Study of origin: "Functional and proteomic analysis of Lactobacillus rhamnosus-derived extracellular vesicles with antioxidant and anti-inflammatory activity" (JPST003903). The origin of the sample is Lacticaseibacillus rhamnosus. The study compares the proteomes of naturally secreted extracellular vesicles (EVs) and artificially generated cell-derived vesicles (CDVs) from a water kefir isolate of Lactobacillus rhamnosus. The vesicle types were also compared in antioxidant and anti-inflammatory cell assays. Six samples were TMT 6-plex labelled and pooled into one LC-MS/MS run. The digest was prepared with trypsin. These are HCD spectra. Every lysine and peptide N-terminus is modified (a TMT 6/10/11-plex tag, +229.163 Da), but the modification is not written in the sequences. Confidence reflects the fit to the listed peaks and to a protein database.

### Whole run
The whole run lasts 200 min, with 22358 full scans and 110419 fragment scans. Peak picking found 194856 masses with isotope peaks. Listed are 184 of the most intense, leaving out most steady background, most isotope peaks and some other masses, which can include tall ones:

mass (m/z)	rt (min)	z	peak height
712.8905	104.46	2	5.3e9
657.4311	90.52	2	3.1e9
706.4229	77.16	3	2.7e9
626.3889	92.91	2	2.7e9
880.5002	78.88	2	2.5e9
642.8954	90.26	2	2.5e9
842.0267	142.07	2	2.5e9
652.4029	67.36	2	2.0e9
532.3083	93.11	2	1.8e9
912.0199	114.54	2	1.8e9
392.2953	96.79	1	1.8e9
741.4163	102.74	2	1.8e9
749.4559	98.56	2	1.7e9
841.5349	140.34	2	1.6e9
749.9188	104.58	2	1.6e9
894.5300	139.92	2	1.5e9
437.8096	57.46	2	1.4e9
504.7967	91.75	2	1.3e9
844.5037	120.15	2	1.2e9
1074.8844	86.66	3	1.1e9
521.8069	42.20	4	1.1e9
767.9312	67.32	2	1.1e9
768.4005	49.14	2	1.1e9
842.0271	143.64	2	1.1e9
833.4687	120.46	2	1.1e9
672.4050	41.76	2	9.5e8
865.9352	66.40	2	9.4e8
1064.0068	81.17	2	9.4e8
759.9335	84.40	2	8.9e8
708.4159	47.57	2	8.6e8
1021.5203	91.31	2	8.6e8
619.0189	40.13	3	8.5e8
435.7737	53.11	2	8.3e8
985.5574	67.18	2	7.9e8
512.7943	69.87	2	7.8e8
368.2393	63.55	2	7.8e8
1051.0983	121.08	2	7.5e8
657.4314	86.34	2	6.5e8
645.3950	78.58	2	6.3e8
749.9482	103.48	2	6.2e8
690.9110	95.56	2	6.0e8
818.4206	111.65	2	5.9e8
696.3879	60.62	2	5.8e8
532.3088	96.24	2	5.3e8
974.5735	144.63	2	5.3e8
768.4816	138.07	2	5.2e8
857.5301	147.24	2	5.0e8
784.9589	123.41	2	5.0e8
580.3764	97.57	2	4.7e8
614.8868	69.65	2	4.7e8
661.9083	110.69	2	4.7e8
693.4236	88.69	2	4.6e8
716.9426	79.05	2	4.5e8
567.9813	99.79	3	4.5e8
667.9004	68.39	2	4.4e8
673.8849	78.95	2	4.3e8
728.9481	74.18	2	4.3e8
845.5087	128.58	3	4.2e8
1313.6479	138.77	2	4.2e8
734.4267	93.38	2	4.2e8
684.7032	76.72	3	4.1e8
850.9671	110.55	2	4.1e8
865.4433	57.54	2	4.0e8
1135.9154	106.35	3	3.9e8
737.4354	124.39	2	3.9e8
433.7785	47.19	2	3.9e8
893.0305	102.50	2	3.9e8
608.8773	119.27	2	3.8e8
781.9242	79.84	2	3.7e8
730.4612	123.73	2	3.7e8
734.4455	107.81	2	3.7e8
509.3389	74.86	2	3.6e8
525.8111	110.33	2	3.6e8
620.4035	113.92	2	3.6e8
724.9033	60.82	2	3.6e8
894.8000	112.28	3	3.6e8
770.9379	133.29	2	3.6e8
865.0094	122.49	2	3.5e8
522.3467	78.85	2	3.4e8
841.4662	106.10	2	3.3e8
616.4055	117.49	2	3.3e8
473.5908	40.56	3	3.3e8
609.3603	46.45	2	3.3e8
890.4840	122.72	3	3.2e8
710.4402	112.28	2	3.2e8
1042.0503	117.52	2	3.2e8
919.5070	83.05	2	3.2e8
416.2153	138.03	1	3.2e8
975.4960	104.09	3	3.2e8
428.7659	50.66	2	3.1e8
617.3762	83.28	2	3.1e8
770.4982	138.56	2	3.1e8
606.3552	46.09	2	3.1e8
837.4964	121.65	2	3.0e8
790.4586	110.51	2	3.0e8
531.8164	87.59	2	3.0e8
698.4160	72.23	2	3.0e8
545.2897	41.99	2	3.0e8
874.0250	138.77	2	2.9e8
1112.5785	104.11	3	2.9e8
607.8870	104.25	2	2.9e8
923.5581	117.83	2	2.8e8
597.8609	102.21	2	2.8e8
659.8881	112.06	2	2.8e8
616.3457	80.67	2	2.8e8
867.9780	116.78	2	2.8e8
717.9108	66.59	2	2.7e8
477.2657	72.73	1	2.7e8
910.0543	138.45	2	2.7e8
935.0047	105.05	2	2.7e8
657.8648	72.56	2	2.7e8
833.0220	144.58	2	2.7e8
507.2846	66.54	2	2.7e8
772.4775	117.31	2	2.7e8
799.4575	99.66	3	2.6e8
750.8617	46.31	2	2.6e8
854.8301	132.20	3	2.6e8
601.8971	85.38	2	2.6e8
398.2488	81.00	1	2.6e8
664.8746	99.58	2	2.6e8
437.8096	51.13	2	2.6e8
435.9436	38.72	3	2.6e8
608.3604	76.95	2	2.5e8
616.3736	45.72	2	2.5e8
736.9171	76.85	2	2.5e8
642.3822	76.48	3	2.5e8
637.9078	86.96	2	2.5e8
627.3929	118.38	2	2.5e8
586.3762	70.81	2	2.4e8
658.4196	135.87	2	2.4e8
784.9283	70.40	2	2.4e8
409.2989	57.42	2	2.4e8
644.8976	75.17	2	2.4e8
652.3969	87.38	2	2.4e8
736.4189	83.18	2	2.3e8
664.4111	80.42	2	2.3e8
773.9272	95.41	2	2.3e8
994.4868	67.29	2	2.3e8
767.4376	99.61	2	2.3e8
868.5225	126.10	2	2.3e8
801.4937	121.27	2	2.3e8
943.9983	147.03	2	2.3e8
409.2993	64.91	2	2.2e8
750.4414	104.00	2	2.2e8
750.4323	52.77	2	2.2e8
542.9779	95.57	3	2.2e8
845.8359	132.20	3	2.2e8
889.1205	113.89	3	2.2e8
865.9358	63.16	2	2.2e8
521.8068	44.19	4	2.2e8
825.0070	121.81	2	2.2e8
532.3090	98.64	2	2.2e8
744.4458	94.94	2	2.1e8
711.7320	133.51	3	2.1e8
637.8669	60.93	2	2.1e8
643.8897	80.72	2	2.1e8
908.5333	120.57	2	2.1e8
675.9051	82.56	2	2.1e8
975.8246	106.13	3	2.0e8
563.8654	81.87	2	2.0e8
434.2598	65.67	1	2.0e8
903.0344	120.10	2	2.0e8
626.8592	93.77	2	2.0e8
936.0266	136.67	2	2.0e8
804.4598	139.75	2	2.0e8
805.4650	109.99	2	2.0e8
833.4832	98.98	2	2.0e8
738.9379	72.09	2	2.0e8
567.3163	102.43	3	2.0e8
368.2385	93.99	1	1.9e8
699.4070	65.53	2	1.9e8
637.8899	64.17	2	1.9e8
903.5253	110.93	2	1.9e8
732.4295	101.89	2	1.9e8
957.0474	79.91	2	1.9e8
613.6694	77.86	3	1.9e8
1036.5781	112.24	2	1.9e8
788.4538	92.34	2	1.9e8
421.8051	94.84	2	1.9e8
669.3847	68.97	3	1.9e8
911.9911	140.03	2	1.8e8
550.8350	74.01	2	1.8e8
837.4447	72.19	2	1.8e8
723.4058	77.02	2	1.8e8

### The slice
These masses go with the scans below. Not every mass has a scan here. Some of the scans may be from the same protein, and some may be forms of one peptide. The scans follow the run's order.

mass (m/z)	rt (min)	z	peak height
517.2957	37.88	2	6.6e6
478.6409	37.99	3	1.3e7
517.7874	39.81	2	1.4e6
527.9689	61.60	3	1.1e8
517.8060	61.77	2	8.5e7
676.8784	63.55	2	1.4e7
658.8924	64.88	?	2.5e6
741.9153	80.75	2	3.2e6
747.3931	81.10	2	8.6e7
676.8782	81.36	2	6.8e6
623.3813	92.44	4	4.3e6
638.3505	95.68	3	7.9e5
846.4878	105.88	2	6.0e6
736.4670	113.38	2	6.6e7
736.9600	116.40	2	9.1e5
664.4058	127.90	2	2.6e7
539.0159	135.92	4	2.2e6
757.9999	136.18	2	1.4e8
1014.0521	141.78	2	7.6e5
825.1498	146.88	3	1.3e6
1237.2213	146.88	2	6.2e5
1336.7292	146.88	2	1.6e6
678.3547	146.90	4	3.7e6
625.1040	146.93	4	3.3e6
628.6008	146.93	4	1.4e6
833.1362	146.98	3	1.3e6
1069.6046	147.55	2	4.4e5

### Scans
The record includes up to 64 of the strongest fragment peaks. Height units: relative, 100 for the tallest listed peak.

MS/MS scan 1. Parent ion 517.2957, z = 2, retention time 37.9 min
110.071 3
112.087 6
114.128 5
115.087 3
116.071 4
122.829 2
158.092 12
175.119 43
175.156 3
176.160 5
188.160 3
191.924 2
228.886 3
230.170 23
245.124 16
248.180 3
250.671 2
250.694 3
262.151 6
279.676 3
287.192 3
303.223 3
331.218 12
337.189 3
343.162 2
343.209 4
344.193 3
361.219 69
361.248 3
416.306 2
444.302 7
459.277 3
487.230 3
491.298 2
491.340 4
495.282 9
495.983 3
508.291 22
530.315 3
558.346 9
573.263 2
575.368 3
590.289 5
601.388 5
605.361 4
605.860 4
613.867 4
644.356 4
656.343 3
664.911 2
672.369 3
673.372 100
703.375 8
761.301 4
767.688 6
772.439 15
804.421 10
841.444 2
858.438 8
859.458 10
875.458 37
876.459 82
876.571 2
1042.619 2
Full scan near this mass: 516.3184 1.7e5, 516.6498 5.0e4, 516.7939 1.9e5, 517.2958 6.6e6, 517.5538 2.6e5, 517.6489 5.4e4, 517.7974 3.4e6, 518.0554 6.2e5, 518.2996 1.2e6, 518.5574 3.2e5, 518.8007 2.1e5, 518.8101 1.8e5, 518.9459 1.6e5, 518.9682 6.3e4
Labelled peaks:
mz,ion
175.119,y1
262.151,y2
361.219,y3
590.289,y5
703.375,y6
331.218,b1
444.302,b2
558.346,b3
673.372,b4
772.439,b5
158.092,y1-NH3
245.124,y2-NH3
343.209,y3-H2O
344.193,y3-NH3
573.263,y5-NH3
656.343,b4-NH3
303.223,a1
416.306,a2
508.291,p-H2O++
343.162,internal LND
112.087,R-NH3 immonium
230.170,intact tag
Suggested sequence: TLNDVSR (secure)

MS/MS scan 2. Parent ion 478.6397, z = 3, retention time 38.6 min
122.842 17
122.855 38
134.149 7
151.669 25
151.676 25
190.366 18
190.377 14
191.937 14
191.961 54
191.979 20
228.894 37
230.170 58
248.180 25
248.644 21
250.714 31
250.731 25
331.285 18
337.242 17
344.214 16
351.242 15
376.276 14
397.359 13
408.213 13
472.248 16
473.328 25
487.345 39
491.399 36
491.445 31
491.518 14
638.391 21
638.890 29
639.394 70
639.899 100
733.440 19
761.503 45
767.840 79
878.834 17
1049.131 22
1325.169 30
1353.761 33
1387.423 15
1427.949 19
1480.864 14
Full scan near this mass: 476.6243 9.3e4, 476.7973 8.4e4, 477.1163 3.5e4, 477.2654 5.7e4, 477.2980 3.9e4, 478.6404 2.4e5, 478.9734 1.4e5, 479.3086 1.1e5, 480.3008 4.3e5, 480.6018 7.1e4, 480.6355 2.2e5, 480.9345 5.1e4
Labelled peaks: no assignments
Suggested sequence: no confident match

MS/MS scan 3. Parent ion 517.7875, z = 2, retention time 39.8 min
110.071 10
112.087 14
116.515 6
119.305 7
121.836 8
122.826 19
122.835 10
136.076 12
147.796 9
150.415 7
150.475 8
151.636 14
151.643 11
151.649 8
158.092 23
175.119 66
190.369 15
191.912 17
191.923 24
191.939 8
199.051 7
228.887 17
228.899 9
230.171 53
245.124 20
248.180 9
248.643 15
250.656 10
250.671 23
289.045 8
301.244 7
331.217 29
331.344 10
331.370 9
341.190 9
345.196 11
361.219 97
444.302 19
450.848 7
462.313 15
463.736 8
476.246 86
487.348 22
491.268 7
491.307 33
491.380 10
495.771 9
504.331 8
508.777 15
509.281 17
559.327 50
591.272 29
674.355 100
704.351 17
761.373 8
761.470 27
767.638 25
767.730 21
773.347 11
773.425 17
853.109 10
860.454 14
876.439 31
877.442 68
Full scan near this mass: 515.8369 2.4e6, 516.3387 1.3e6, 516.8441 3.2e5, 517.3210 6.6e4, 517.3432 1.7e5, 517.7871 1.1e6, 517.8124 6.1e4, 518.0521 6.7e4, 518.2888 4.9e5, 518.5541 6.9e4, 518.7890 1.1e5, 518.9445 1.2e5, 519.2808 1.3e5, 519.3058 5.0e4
Compared with scan 1, the neutral mass is about 0.98 Da heavier. Shared peaks include scan 1's b1, b2, y1 and y3. Moved by the same mass: scan 1's b3 to 559.327, b4 to 674.355, b5 to 773.425, y5 to 591.272, y6 to 704.351.
Labelled peaks:
mz,ion
175.119,y1
361.219,y3
476.246,y4
591.272,y5
704.351,y6
331.217,b1
444.302,b2
559.327,b3
674.355,b4
773.425,b5
860.454,b6
158.092,y1-NH3
245.124,y2-NH3
508.777,p-H2O++
112.087,R-NH3 immonium
230.171,intact tag
509.281,p-H2O++ M+1
Suggested sequence: TLN[Deamidated]DVSR (secure)

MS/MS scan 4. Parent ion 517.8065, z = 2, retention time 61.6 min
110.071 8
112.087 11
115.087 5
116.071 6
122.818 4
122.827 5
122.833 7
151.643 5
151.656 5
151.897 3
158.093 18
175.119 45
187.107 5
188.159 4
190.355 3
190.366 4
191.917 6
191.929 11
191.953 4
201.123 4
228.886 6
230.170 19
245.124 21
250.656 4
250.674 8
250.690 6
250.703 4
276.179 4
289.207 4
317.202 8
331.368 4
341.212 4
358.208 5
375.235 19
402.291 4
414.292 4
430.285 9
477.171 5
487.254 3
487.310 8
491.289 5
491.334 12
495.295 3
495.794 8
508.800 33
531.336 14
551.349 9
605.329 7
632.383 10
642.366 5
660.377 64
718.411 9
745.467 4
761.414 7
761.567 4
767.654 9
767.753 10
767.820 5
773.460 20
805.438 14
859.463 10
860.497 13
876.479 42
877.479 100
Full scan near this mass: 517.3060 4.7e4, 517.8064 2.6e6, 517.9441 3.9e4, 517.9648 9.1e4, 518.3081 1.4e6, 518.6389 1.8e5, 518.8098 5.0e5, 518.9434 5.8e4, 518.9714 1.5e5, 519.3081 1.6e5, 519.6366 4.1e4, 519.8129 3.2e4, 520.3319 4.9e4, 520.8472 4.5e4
Labelled peaks:
mz,ion
175.119,y1
375.235,y3
605.329,y5
718.411,y6
317.202,b1
430.285,b2
531.336,b3
660.377,b4
773.460,b5
860.497,b6
158.093,y1-NH3
245.124,y2-NH3
358.208,y3-NH3
487.254,y4-NH3
642.366,b4-H2O
289.207,a1
402.291,a2
632.383,a4
745.467,a5
508.800,p-H2O++
201.123,internal LS
112.087,R-NH3 immonium
230.170,intact tag
Suggested sequence: SLTELSR (probable)

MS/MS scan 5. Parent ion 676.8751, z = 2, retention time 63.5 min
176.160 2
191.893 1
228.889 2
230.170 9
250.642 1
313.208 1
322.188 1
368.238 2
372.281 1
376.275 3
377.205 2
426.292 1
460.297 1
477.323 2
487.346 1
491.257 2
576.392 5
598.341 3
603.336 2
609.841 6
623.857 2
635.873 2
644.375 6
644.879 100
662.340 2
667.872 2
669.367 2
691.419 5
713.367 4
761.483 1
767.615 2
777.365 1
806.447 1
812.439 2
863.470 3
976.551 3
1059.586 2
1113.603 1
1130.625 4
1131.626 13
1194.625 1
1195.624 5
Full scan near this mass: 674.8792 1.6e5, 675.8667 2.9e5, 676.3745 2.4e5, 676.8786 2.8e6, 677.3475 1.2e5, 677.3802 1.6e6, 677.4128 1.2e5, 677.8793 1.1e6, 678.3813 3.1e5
Labelled peaks:
mz,ion
376.275,y1
477.323,y2
576.392,y3
691.419,y4
806.447,y5
863.470,y6
976.551,y7
377.205,b1
662.340,b4
777.365,b5
460.297,y2-NH3
426.292,b2-CH4SO
598.341,b4-CH4SO
713.367,b5-CH4SO
812.439,b6-CH4SO
644.879,p-CH4SO++
667.872,p-H2O++
230.170,intact tag
Suggested sequence: M[Oxidation]LGDDVTK (probable)

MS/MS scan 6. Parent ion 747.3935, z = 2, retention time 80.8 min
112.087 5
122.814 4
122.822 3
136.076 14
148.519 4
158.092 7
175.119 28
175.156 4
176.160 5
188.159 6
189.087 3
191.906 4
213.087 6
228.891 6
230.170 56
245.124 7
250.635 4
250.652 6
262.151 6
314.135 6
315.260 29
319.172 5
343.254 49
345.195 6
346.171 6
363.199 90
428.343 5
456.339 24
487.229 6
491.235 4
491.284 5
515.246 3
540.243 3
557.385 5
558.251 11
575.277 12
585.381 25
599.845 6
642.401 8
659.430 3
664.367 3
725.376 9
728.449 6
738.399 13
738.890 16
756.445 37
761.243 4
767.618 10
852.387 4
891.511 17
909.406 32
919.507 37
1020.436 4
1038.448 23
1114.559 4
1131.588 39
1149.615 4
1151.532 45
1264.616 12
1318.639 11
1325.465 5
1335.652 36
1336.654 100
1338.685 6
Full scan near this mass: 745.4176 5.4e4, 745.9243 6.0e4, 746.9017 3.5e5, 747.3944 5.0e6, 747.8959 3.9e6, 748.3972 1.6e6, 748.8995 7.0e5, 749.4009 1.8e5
Labelled peaks:
mz,ion
175.119,y1
262.151,y2
363.199,y3
575.277,y5
852.387,y7
909.406,y8
1038.448,y9
1151.532,y10
343.254,b1
456.339,b2
585.381,b3
642.401,b4
756.445,b5
919.507,b6
1131.588,b8
158.092,y1-NH3
245.124,y2-NH3
346.171,y3-NH3
558.251,y5-NH3
1020.436,y9-H2O
1114.559,b8-NH3
315.260,a1
428.343,a2
557.385,a3
728.449,a5
891.511,a6
189.087,internal TS
213.087,internal PD
314.135,internal PDT
112.087,R-NH3 immonium
136.076,Y immonium
230.170,intact tag
Suggested sequence: LLEGNYPDTSR (secure)

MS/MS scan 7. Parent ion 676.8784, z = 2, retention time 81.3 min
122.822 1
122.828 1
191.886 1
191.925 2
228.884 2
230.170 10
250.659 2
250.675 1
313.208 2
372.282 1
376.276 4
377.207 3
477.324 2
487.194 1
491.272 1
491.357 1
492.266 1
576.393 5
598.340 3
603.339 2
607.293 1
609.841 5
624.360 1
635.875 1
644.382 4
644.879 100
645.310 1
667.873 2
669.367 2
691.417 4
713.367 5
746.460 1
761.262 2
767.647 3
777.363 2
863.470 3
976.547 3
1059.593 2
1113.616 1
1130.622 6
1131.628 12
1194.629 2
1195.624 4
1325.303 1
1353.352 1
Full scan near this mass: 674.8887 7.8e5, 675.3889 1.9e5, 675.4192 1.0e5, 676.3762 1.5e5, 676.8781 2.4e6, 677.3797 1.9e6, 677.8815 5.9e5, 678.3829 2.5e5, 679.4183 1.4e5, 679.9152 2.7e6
The same precursor as scan 5, but 18 min later. Recurring here: scan 5's b1, b5, y1, y2, y3, y4, y6 and y7.
Labelled peaks:
mz,ion
376.276,y1
477.324,y2
576.393,y3
691.417,y4
863.470,y6
976.547,y7
377.207,b1
777.363,b5
598.340,b4-CH4SO
713.367,b5-CH4SO
644.879,p-CH4SO++
667.873,p-H2O++
230.170,intact tag
Suggested sequence: M[Oxidation]LGDDVTK (probable)

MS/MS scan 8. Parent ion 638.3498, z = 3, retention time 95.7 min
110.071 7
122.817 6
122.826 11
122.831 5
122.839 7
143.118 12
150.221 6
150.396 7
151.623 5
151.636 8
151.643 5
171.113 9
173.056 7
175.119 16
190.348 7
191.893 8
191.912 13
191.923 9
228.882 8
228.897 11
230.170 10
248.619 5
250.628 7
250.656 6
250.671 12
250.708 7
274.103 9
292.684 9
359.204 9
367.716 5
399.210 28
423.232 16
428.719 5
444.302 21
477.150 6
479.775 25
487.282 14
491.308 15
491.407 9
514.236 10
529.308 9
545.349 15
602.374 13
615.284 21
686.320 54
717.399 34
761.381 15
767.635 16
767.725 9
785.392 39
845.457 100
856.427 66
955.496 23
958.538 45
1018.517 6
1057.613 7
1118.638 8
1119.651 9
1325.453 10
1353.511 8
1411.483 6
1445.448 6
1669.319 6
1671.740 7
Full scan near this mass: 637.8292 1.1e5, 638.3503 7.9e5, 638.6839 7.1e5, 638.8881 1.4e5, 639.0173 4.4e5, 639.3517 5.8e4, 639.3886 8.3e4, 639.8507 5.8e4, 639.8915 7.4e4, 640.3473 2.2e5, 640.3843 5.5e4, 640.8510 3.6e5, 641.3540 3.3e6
Labelled peaks:
mz,ion
175.119,y1
399.210,y3
514.236,y4
615.284,y5
686.320,y6
785.392,y7
856.427,y8
428.719,y8++
955.496,y9
444.302,b2
545.349,b3
602.374,b4
717.399,b5
845.457,b6
958.538,b7
1057.613,b8
248.619,y4-H2O++
143.118,internal VA-CO
171.113,internal VA
173.056,internal GD
274.103,internal TGD
110.071,H immonium
230.170,intact tag
Suggested sequence: TITGDQLVAVATDSHR (secure)

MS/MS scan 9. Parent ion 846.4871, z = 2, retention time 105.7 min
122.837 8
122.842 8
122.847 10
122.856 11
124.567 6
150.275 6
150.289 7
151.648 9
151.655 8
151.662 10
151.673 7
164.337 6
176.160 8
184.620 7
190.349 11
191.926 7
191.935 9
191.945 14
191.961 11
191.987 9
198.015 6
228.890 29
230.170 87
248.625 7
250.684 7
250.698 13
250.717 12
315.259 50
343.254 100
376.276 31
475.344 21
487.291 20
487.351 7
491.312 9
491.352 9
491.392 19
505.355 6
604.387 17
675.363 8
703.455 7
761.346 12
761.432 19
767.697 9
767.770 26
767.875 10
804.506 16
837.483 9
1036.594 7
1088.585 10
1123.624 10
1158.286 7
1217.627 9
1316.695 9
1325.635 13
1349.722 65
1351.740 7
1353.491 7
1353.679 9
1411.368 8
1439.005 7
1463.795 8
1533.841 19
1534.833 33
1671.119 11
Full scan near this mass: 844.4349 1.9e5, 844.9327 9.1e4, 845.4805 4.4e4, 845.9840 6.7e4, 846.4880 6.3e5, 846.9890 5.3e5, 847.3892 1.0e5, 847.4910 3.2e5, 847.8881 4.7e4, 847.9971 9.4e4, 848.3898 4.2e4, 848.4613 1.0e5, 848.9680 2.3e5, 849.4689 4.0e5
Labelled peaks:
mz,ion
376.276,y1
475.344,y2
604.387,y3
703.455,y4
804.506,y5
1036.594,y7
1123.624,y8
1349.722,y10
675.363,y10++
343.254,b1
1088.585,b8
1217.627,b9
1316.695,b10
315.259,a1
837.483,p-H2O++
230.170,intact tag
Suggested sequence: LPESTMTVEVK (secure)

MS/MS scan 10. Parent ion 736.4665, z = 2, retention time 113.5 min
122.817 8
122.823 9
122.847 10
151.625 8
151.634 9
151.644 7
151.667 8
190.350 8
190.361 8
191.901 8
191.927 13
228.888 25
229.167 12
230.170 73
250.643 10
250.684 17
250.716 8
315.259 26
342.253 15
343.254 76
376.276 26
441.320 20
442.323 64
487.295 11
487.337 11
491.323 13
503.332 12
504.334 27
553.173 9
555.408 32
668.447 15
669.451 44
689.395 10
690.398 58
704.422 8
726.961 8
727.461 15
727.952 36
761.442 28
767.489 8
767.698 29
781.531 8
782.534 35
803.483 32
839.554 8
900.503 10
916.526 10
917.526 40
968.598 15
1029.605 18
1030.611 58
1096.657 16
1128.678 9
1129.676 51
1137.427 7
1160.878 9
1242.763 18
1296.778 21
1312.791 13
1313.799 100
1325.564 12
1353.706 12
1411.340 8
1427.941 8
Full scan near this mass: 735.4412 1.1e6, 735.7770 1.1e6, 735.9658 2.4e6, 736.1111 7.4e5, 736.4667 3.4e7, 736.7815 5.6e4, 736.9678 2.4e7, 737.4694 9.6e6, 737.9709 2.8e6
Labelled peaks:
mz,ion
376.276,y1
504.334,y2
690.398,y4
803.483,y5
917.526,y6
1030.611,y7
1129.676,y8
343.254,b1
442.323,b2
555.408,b3
669.451,b4
782.534,b5
839.554,b6
968.598,b7
1096.657,b8
900.503,y6-NH3
315.259,a1
727.461,p-H2O++
727.952,p-NH3++
230.170,intact tag
Suggested sequence: LVLNIGEQK (secure)

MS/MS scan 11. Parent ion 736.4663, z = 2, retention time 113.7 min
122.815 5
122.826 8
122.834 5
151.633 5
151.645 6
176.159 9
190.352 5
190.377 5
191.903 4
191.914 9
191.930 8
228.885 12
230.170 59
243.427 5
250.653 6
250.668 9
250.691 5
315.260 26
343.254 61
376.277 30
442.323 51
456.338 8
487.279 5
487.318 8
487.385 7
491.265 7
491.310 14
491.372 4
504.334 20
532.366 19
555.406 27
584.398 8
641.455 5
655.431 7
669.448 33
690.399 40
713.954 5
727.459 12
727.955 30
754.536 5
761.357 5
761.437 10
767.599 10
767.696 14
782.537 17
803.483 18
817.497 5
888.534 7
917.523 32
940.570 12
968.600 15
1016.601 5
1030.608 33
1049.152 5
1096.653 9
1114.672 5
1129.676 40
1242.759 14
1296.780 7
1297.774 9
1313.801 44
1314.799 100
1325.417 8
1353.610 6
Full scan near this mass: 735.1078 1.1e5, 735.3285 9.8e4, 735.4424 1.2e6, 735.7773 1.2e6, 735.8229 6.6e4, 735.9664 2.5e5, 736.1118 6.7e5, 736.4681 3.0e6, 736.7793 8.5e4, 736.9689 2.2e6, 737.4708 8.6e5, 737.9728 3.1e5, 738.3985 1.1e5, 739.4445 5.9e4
The same precursor as scan 10 and at about the same time. The peaks in common include scan 10's b8, y1, y2, y4, y5, y6, y7 and y8.
Labelled peaks:
mz,ion
376.277,y1
504.334,y2
690.399,y4
803.483,y5
917.523,y6
1030.608,y7
1129.676,y8
343.254,b1
442.323,b2
555.406,b3
669.448,b4
782.537,b5
968.600,b7
1096.653,b8
315.260,a1
641.455,a4
754.536,a5
727.459,p-H2O++
727.955,p-NH3++
230.170,intact tag
Suggested sequence: LVLNIGEQK (secure)

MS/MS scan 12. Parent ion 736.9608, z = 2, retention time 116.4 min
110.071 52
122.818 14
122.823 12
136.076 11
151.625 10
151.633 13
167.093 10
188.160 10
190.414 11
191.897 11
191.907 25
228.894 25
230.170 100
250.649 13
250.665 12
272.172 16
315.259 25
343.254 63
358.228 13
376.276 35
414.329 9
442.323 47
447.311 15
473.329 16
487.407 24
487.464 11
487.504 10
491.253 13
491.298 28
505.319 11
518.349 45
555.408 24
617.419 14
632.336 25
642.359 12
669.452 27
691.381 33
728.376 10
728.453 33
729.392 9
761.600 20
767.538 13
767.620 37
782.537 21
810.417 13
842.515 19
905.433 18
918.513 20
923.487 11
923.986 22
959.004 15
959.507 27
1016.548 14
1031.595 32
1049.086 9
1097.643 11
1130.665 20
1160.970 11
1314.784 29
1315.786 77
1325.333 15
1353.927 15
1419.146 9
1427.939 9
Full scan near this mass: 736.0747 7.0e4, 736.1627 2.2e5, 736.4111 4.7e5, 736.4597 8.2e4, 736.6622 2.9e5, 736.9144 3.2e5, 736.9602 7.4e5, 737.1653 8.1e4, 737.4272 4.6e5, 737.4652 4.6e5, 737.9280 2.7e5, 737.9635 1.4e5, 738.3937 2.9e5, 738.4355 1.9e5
Against scan 10, the neutral mass is about 0.99 Da heavier. Shared peaks include scan 10's b1, b2, b3, b4, b5 and y1. Moved by the same mass: that scan's b8 to 1097.643, y2 to 505.319, y4 to 691.381, y6 to 918.513, y7 to 1031.595.
Labelled peaks:
mz,ion
376.276,y1
505.319,y2
691.381,y4
918.513,y6
1031.595,y7
1130.665,y8
343.254,b1
442.323,b2
555.408,b3
669.452,b4
782.537,b5
1097.643,b8
315.259,a1
414.329,a2
728.453,p-NH3++
230.170,intact tag
Suggested sequence: LVLNIGEQ[Deamidated]K (secure)

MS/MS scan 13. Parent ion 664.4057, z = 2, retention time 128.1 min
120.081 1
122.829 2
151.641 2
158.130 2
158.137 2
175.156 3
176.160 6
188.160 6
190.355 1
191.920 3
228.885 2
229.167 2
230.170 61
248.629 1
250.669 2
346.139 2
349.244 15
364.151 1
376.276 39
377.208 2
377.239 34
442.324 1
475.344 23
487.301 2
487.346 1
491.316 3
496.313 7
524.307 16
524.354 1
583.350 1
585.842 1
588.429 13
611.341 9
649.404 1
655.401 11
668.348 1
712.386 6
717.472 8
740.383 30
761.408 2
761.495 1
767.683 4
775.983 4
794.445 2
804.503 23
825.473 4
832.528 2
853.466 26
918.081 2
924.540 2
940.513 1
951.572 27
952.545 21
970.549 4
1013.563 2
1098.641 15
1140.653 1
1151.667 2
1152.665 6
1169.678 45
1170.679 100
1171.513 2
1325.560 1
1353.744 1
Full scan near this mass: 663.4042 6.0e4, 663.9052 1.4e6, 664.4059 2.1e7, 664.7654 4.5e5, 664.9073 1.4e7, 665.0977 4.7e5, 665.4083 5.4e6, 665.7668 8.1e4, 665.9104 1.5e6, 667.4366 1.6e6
Labelled peaks:
mz,ion
376.276,y1
475.344,y2
588.429,y3
717.472,y4
804.503,y5
951.572,y6
377.239,b1
524.307,b2
611.341,b3
740.383,b4
853.466,b5
349.244,a1
496.313,a2
583.350,a3
712.386,a4
825.473,a5
655.401,p-H2O++
346.139,internal FSE-H2O
364.151,internal FSE
120.081,F immonium
230.170,intact tag
Suggested sequence: FFSEIVK (secure)

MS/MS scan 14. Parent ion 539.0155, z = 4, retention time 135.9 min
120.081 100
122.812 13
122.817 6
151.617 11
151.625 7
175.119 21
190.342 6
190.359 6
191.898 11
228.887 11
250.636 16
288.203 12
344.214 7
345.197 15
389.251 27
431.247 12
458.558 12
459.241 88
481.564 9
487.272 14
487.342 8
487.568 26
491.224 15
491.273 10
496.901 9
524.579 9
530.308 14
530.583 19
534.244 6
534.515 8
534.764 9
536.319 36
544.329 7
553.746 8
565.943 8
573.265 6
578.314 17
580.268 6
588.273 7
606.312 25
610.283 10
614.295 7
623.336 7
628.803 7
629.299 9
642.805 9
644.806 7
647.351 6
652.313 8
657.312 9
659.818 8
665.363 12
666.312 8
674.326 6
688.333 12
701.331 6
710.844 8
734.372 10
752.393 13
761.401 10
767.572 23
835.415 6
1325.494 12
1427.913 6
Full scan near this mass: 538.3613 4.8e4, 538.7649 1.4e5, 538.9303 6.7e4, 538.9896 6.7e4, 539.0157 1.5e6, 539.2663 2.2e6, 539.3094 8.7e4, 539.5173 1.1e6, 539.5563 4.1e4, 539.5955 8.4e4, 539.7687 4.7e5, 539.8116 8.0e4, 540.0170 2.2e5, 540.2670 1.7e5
Labelled peaks: no assignments
Suggested sequence: no confident match

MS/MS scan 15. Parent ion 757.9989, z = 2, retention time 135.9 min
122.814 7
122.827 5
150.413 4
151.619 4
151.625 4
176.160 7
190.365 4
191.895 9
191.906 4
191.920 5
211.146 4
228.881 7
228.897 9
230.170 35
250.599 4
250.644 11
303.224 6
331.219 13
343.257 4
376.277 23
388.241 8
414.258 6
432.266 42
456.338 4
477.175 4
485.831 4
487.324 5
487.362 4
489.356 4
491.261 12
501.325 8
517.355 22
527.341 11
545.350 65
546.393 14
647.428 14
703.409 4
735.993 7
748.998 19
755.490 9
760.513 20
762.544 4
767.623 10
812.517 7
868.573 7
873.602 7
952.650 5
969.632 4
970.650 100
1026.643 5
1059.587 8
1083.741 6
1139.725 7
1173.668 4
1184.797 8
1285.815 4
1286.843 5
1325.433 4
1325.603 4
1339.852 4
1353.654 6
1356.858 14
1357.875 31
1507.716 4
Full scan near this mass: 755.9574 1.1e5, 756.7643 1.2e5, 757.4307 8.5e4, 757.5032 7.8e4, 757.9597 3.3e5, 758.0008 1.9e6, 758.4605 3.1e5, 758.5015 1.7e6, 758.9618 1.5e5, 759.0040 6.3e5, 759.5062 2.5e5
Labelled peaks:
mz,ion
376.277,y1
489.356,y2
647.428,y4
760.513,y5
873.602,y6
970.650,y7
485.831,y7++
1083.741,y8
1184.797,y9
331.219,b1
432.266,b2
545.350,b3
755.490,b5
868.573,b6
969.632,b7
1026.643,b8
1139.725,b9
952.650,y7-H2O
414.258,b2-H2O
527.341,b3-H2O
303.224,a1
517.355,a3
748.998,p-H2O++
211.146,internal IP
230.170,intact tag
Suggested sequence: TTIPILTGLK (secure)

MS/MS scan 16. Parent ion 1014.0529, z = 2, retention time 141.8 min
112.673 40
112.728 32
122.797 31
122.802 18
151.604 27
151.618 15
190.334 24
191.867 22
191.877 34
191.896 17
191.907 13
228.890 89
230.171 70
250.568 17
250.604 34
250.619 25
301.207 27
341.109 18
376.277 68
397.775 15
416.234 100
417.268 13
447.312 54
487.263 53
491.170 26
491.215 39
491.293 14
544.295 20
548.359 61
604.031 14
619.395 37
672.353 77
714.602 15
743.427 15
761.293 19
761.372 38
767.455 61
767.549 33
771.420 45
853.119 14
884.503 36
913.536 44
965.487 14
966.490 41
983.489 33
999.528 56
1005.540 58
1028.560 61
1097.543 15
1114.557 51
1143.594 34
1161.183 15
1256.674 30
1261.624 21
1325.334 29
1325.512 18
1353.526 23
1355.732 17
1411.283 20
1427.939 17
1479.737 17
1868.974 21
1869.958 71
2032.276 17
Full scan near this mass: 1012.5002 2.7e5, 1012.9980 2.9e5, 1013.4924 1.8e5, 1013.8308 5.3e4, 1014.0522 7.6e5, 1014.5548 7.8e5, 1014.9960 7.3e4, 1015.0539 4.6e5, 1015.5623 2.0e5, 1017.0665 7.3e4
Labelled peaks:
mz,ion
376.277,y1
447.312,y2
548.359,y3
619.395,y4
913.536,y6
1028.560,y7
1143.594,y8
1256.674,y9
1355.732,y10
301.207,b1
416.234,b2
544.295,b3
672.353,b4
771.420,b5
884.503,b6
999.528,b7
1114.557,b8
1261.624,b9
1479.737,b11
1097.543,b8-NH3
743.427,a5
1005.540,p-NH3++
491.215,internal LDDF
230.171,intact tag
Suggested sequence: ADQQVLDDFFATAK (secure)

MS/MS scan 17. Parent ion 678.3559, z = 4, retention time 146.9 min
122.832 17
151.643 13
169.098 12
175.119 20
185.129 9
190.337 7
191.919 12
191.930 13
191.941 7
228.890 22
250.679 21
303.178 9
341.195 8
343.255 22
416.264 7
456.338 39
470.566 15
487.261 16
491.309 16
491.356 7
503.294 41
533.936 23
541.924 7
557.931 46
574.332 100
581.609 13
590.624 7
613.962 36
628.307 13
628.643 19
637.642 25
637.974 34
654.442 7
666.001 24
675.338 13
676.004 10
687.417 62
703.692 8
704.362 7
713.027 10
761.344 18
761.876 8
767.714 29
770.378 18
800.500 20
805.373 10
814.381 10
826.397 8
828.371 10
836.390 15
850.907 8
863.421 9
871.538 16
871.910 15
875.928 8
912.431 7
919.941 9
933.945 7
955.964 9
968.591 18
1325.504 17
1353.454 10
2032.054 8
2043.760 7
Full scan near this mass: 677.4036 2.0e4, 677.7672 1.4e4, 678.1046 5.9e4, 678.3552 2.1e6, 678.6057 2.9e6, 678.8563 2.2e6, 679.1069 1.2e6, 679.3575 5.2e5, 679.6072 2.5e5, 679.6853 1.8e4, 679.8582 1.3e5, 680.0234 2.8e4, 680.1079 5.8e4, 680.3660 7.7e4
Labelled peaks:
mz,ion
175.119,y1
303.178,y2
416.264,y3
503.294,y4
574.332,y5
687.417,y6
800.500,y7
871.538,y8
968.591,y9
770.378,y14++
343.255,b1
456.338,b2
654.442,b4
875.928,y16-H2O++
Suggested sequence: LIPTSSNTQAEFDAPALLASIQR + a calcium ion in place of two protons (+37.947 Da) (site open) (probable)

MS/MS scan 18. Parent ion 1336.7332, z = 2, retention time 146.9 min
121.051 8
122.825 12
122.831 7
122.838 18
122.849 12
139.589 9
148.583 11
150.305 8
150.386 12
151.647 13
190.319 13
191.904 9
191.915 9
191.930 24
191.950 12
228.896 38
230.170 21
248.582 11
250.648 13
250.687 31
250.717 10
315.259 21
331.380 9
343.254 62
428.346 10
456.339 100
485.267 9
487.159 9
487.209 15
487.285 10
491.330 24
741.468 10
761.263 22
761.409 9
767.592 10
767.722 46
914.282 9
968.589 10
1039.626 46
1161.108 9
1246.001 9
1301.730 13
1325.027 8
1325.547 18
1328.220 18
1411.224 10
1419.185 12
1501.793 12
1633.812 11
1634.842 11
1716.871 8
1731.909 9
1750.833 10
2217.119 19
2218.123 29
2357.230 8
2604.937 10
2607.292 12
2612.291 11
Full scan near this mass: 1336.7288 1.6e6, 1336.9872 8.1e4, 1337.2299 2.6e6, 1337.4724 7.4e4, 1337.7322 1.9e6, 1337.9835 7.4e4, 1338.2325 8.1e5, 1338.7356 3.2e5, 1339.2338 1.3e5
Relative to scan 17, this peptide measures about 37.94 Da lighter. Recurring here: scan 17's b1, b2 and y9.
Labelled peaks:
mz,ion
968.589,y9
1039.626,y10
1301.730,y12
1501.793,y14
2217.119,y21
343.254,b1
456.339,b2
741.468,b5
1633.812,b13
315.259,a1
428.346,a2
1328.220,p-NH3++
230.170,intact tag
2218.123,y21 M+1
Suggested sequence: LIPTSSNTQAEFDAPALLASIQR (probable)

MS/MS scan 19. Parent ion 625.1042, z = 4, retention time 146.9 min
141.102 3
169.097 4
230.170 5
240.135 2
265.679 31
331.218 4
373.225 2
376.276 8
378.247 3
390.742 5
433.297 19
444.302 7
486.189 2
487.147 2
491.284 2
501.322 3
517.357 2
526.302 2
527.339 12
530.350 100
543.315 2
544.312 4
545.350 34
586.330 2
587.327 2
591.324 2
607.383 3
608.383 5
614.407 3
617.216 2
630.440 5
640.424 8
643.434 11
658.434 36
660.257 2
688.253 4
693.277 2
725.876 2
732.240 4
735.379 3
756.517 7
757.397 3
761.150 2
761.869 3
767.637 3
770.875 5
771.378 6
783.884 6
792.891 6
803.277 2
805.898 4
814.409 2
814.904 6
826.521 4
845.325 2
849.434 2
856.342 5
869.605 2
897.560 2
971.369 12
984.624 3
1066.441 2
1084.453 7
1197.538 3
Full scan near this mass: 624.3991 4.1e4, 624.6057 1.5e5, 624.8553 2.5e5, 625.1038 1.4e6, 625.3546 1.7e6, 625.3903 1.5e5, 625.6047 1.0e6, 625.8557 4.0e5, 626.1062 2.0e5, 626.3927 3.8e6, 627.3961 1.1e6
Labelled peaks:
mz,ion
376.276,y1
433.297,y2
530.350,y3
265.679,y3++
643.434,y4
756.517,y5
869.605,y6
984.624,y7
331.218,b1
444.302,b2
545.350,b3
658.434,b4
826.521,b6
897.560,b7
527.339,b3-H2O
640.424,b4-H2O
517.357,a3
630.440,a4
141.102,internal PA-CO
169.097,internal PA
240.135,internal PAA
230.170,intact tag
Suggested sequence: TLTLPAASNIDYDIIIPGK + an aluminium ion in place of three protons (+23.958 Da) (site open) (probable)

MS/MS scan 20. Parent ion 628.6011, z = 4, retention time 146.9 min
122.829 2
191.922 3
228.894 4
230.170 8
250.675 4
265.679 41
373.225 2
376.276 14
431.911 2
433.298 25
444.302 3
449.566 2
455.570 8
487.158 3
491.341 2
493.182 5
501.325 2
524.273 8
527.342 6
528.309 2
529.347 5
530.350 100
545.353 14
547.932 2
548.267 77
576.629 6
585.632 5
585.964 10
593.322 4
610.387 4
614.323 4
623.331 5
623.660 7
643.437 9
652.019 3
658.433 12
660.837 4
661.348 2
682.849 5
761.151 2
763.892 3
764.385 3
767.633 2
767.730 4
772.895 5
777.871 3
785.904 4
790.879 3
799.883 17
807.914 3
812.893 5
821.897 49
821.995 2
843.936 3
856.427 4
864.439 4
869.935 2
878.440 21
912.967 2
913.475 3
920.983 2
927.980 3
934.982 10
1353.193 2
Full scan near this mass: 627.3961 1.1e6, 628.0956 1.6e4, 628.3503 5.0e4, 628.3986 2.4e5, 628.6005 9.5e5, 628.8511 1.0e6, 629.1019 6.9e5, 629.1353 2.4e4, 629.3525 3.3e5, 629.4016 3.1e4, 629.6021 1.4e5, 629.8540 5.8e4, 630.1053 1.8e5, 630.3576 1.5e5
Relative to scan 19, this peptide measures about 13.99 Da heavier. Recurring here: scan 19's b2, b3, b4, y1, y2, y3, y3++ and y4.
Labelled peaks:
mz,ion
376.276,y1
433.298,y2
530.350,y3
265.679,y3++
643.437,y4
807.914,y12++
444.302,b2
545.353,b3
658.433,b4
527.342,b3-H2O
230.170,intact tag
Suggested sequence: TLTLPAASNIDYDIIIPGK with a calcium ion in place of two protons (+37.947 Da); the site is not settled (probable)

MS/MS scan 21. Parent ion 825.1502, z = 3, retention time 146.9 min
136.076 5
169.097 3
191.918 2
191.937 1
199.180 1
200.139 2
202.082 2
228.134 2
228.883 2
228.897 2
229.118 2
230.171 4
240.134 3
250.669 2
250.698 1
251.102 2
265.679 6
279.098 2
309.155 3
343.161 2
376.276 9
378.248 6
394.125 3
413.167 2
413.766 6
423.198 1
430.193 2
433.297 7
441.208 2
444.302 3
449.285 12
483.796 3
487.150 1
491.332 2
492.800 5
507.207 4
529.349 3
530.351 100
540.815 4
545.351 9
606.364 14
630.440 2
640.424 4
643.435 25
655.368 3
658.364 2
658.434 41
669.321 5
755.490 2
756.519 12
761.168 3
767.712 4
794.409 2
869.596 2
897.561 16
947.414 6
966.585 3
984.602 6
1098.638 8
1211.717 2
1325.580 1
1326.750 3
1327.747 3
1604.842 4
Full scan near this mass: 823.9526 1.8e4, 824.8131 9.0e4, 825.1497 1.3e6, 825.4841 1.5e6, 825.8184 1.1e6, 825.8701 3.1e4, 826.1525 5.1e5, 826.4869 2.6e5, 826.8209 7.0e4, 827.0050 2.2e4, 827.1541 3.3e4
Relative to scan 19, the neutral mass is about 23.96 Da lighter. The peaks in common include scan 19's b7, y1, y2, y3, y3++, y4, y5 and y6.
Labelled peaks:
mz,ion
376.276,y1
433.297,y2
530.351,y3
265.679,y3++
643.435,y4
756.519,y5
869.596,y6
444.302,b2
545.351,b3
658.434,b4
755.490,b5
897.561,b7
984.602,b8
1098.638,b9
1211.717,b10
1326.750,b11
1604.842,b13
640.424,b4-H2O
966.585,b8-H2O
630.440,a4
169.097,internal PA
200.139,internal NI-CO
202.082,internal SN
228.134,internal NI
229.118,internal ID
240.134,internal PAA
251.102,internal DY-CO
279.098,internal DY
343.161,internal NID
394.125,internal DYD
430.193,internal SNID
441.208,internal PAASN
507.207,internal IDYD
136.076,Y immonium
230.171,intact tag
1327.747,b11 M+1
Suggested sequence: TLTLPAASNIDYDIIIPGK (secure)

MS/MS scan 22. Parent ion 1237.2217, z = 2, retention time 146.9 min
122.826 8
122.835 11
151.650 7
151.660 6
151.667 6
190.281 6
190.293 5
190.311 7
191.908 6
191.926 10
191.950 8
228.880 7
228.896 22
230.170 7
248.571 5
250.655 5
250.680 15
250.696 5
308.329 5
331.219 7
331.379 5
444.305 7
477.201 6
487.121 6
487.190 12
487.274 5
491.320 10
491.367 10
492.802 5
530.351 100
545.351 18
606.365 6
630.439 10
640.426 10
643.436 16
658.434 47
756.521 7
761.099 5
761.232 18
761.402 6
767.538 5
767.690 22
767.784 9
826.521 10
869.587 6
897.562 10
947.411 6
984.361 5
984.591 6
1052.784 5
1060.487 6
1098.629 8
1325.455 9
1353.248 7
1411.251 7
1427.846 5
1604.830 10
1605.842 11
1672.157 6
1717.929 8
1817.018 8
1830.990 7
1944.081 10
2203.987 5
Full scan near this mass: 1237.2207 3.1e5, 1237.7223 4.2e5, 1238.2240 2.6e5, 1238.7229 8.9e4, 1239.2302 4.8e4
Same neutral mass as scan 21, at another charge and at about the same time. Recurring here: scan 21's b7, b8, b9, b13, y3, y4, y5 and y6.
Labelled peaks:
mz,ion
530.351,y3
643.436,y4
756.521,y5
869.587,y6
331.219,b1
444.305,b2
545.351,b3
658.434,b4
826.521,b6
897.562,b7
984.591,b8
1098.629,b9
1604.830,b13
1717.929,b14
1830.990,b15
1944.081,b16
640.426,b4-H2O
630.439,a4
230.170,intact tag
1605.842,b13 M+1
Suggested sequence: TLTLPAASNIDYDIIIPGK (secure)

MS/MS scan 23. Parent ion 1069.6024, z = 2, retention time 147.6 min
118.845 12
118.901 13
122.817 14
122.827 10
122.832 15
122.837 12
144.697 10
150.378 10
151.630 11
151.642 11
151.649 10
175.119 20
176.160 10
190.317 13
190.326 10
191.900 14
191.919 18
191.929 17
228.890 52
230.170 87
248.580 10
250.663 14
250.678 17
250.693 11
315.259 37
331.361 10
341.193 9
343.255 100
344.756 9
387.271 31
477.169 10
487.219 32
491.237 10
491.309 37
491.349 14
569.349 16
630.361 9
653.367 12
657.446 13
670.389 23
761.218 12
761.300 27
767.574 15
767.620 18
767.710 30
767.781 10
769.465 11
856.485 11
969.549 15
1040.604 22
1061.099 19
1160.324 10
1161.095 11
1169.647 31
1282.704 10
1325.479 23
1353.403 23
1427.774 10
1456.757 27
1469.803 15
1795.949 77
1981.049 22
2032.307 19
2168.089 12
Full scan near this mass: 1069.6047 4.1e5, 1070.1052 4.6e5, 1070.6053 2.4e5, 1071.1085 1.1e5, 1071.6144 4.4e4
Labelled peaks:
mz,ion
175.119,y1
387.271,y3
670.389,y6
769.465,y7
856.485,y8
1040.604,y10
1456.757,y14
1795.949,y17
343.255,b1
569.349,b3
969.549,b7
1169.647,b9
1282.704,b10
653.367,y6-NH3
315.259,a1
1061.099,p-NH3++
230.170,intact tag
Suggested sequence: LPEITADEALSVPADVLR (secure)

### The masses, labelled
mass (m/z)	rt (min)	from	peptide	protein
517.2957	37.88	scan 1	TLNDVSR	dnaN
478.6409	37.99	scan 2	not assigned	-
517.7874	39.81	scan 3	TLN[Deamidated]DVSR	dnaN
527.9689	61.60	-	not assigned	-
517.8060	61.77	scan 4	SLTELSR	dnaN
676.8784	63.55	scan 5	M[Oxidation]LGDDVTK	dnaN
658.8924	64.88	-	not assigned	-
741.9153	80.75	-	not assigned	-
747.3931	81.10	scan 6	LLEGNYPDTSR	dnaN
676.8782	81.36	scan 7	M[Oxidation]LGDDVTK	dnaN
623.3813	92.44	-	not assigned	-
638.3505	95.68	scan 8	TITGDQLVAVATDSHR	dnaN
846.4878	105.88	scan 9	LPESTMTVEVK	dnaN
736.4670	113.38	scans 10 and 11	LVLNIGEQK	dnaN
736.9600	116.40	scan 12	LVLNIGEQ[Deamidated]K	dnaN
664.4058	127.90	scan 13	FFSEIVK	dnaN
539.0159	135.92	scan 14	not assigned	-
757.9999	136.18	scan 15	TTIPILTGLK	dnaN
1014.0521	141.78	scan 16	ADQQVLDDFFATAK	RNA-binding protein (A0AAX0K368)
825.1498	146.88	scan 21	TLTLPAASNIDYDIIIPGK	dnaN
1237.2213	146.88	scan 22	TLTLPAASNIDYDIIIPGK	dnaN
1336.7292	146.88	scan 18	LIPTSSNTQAEFDAPALLASIQR	dnaN
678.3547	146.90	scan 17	LIPTSSNTQAEFDAPALLASIQR plus a calcium ion in place of two protons (+37.947 Da), site not determined	dnaN
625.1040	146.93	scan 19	TLTLPAASNIDYDIIIPGK and an aluminium ion in place of three protons (+23.958 Da), position not fixed by the fragments	dnaN
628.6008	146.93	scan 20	TLTLPAASNIDYDIIIPGK + a calcium ion in place of two protons (+37.947 Da) (site open)	dnaN
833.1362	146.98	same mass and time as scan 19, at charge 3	TLTLPAASNIDYDIIIPGK with an aluminium ion in place of three protons (+23.958 Da); the site is not settled	dnaN
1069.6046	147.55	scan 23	LPEITADEALSVPADVLR	dnaN

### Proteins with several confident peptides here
- Scans 1, 3, 4, 5, 6, 7, 8, 9, 10, 11, 12, 13, 15, 17, 18, 19, 20, 21, 22 and 23: 12 peptides of Beta sliding clamp (dnaN, A0A508YNW7). These scans cover residues 13-19, 25-34, 80-86, 88-98, 125-142, 167-182, 187-220, 243-276 and 291-299 of its 379 residues.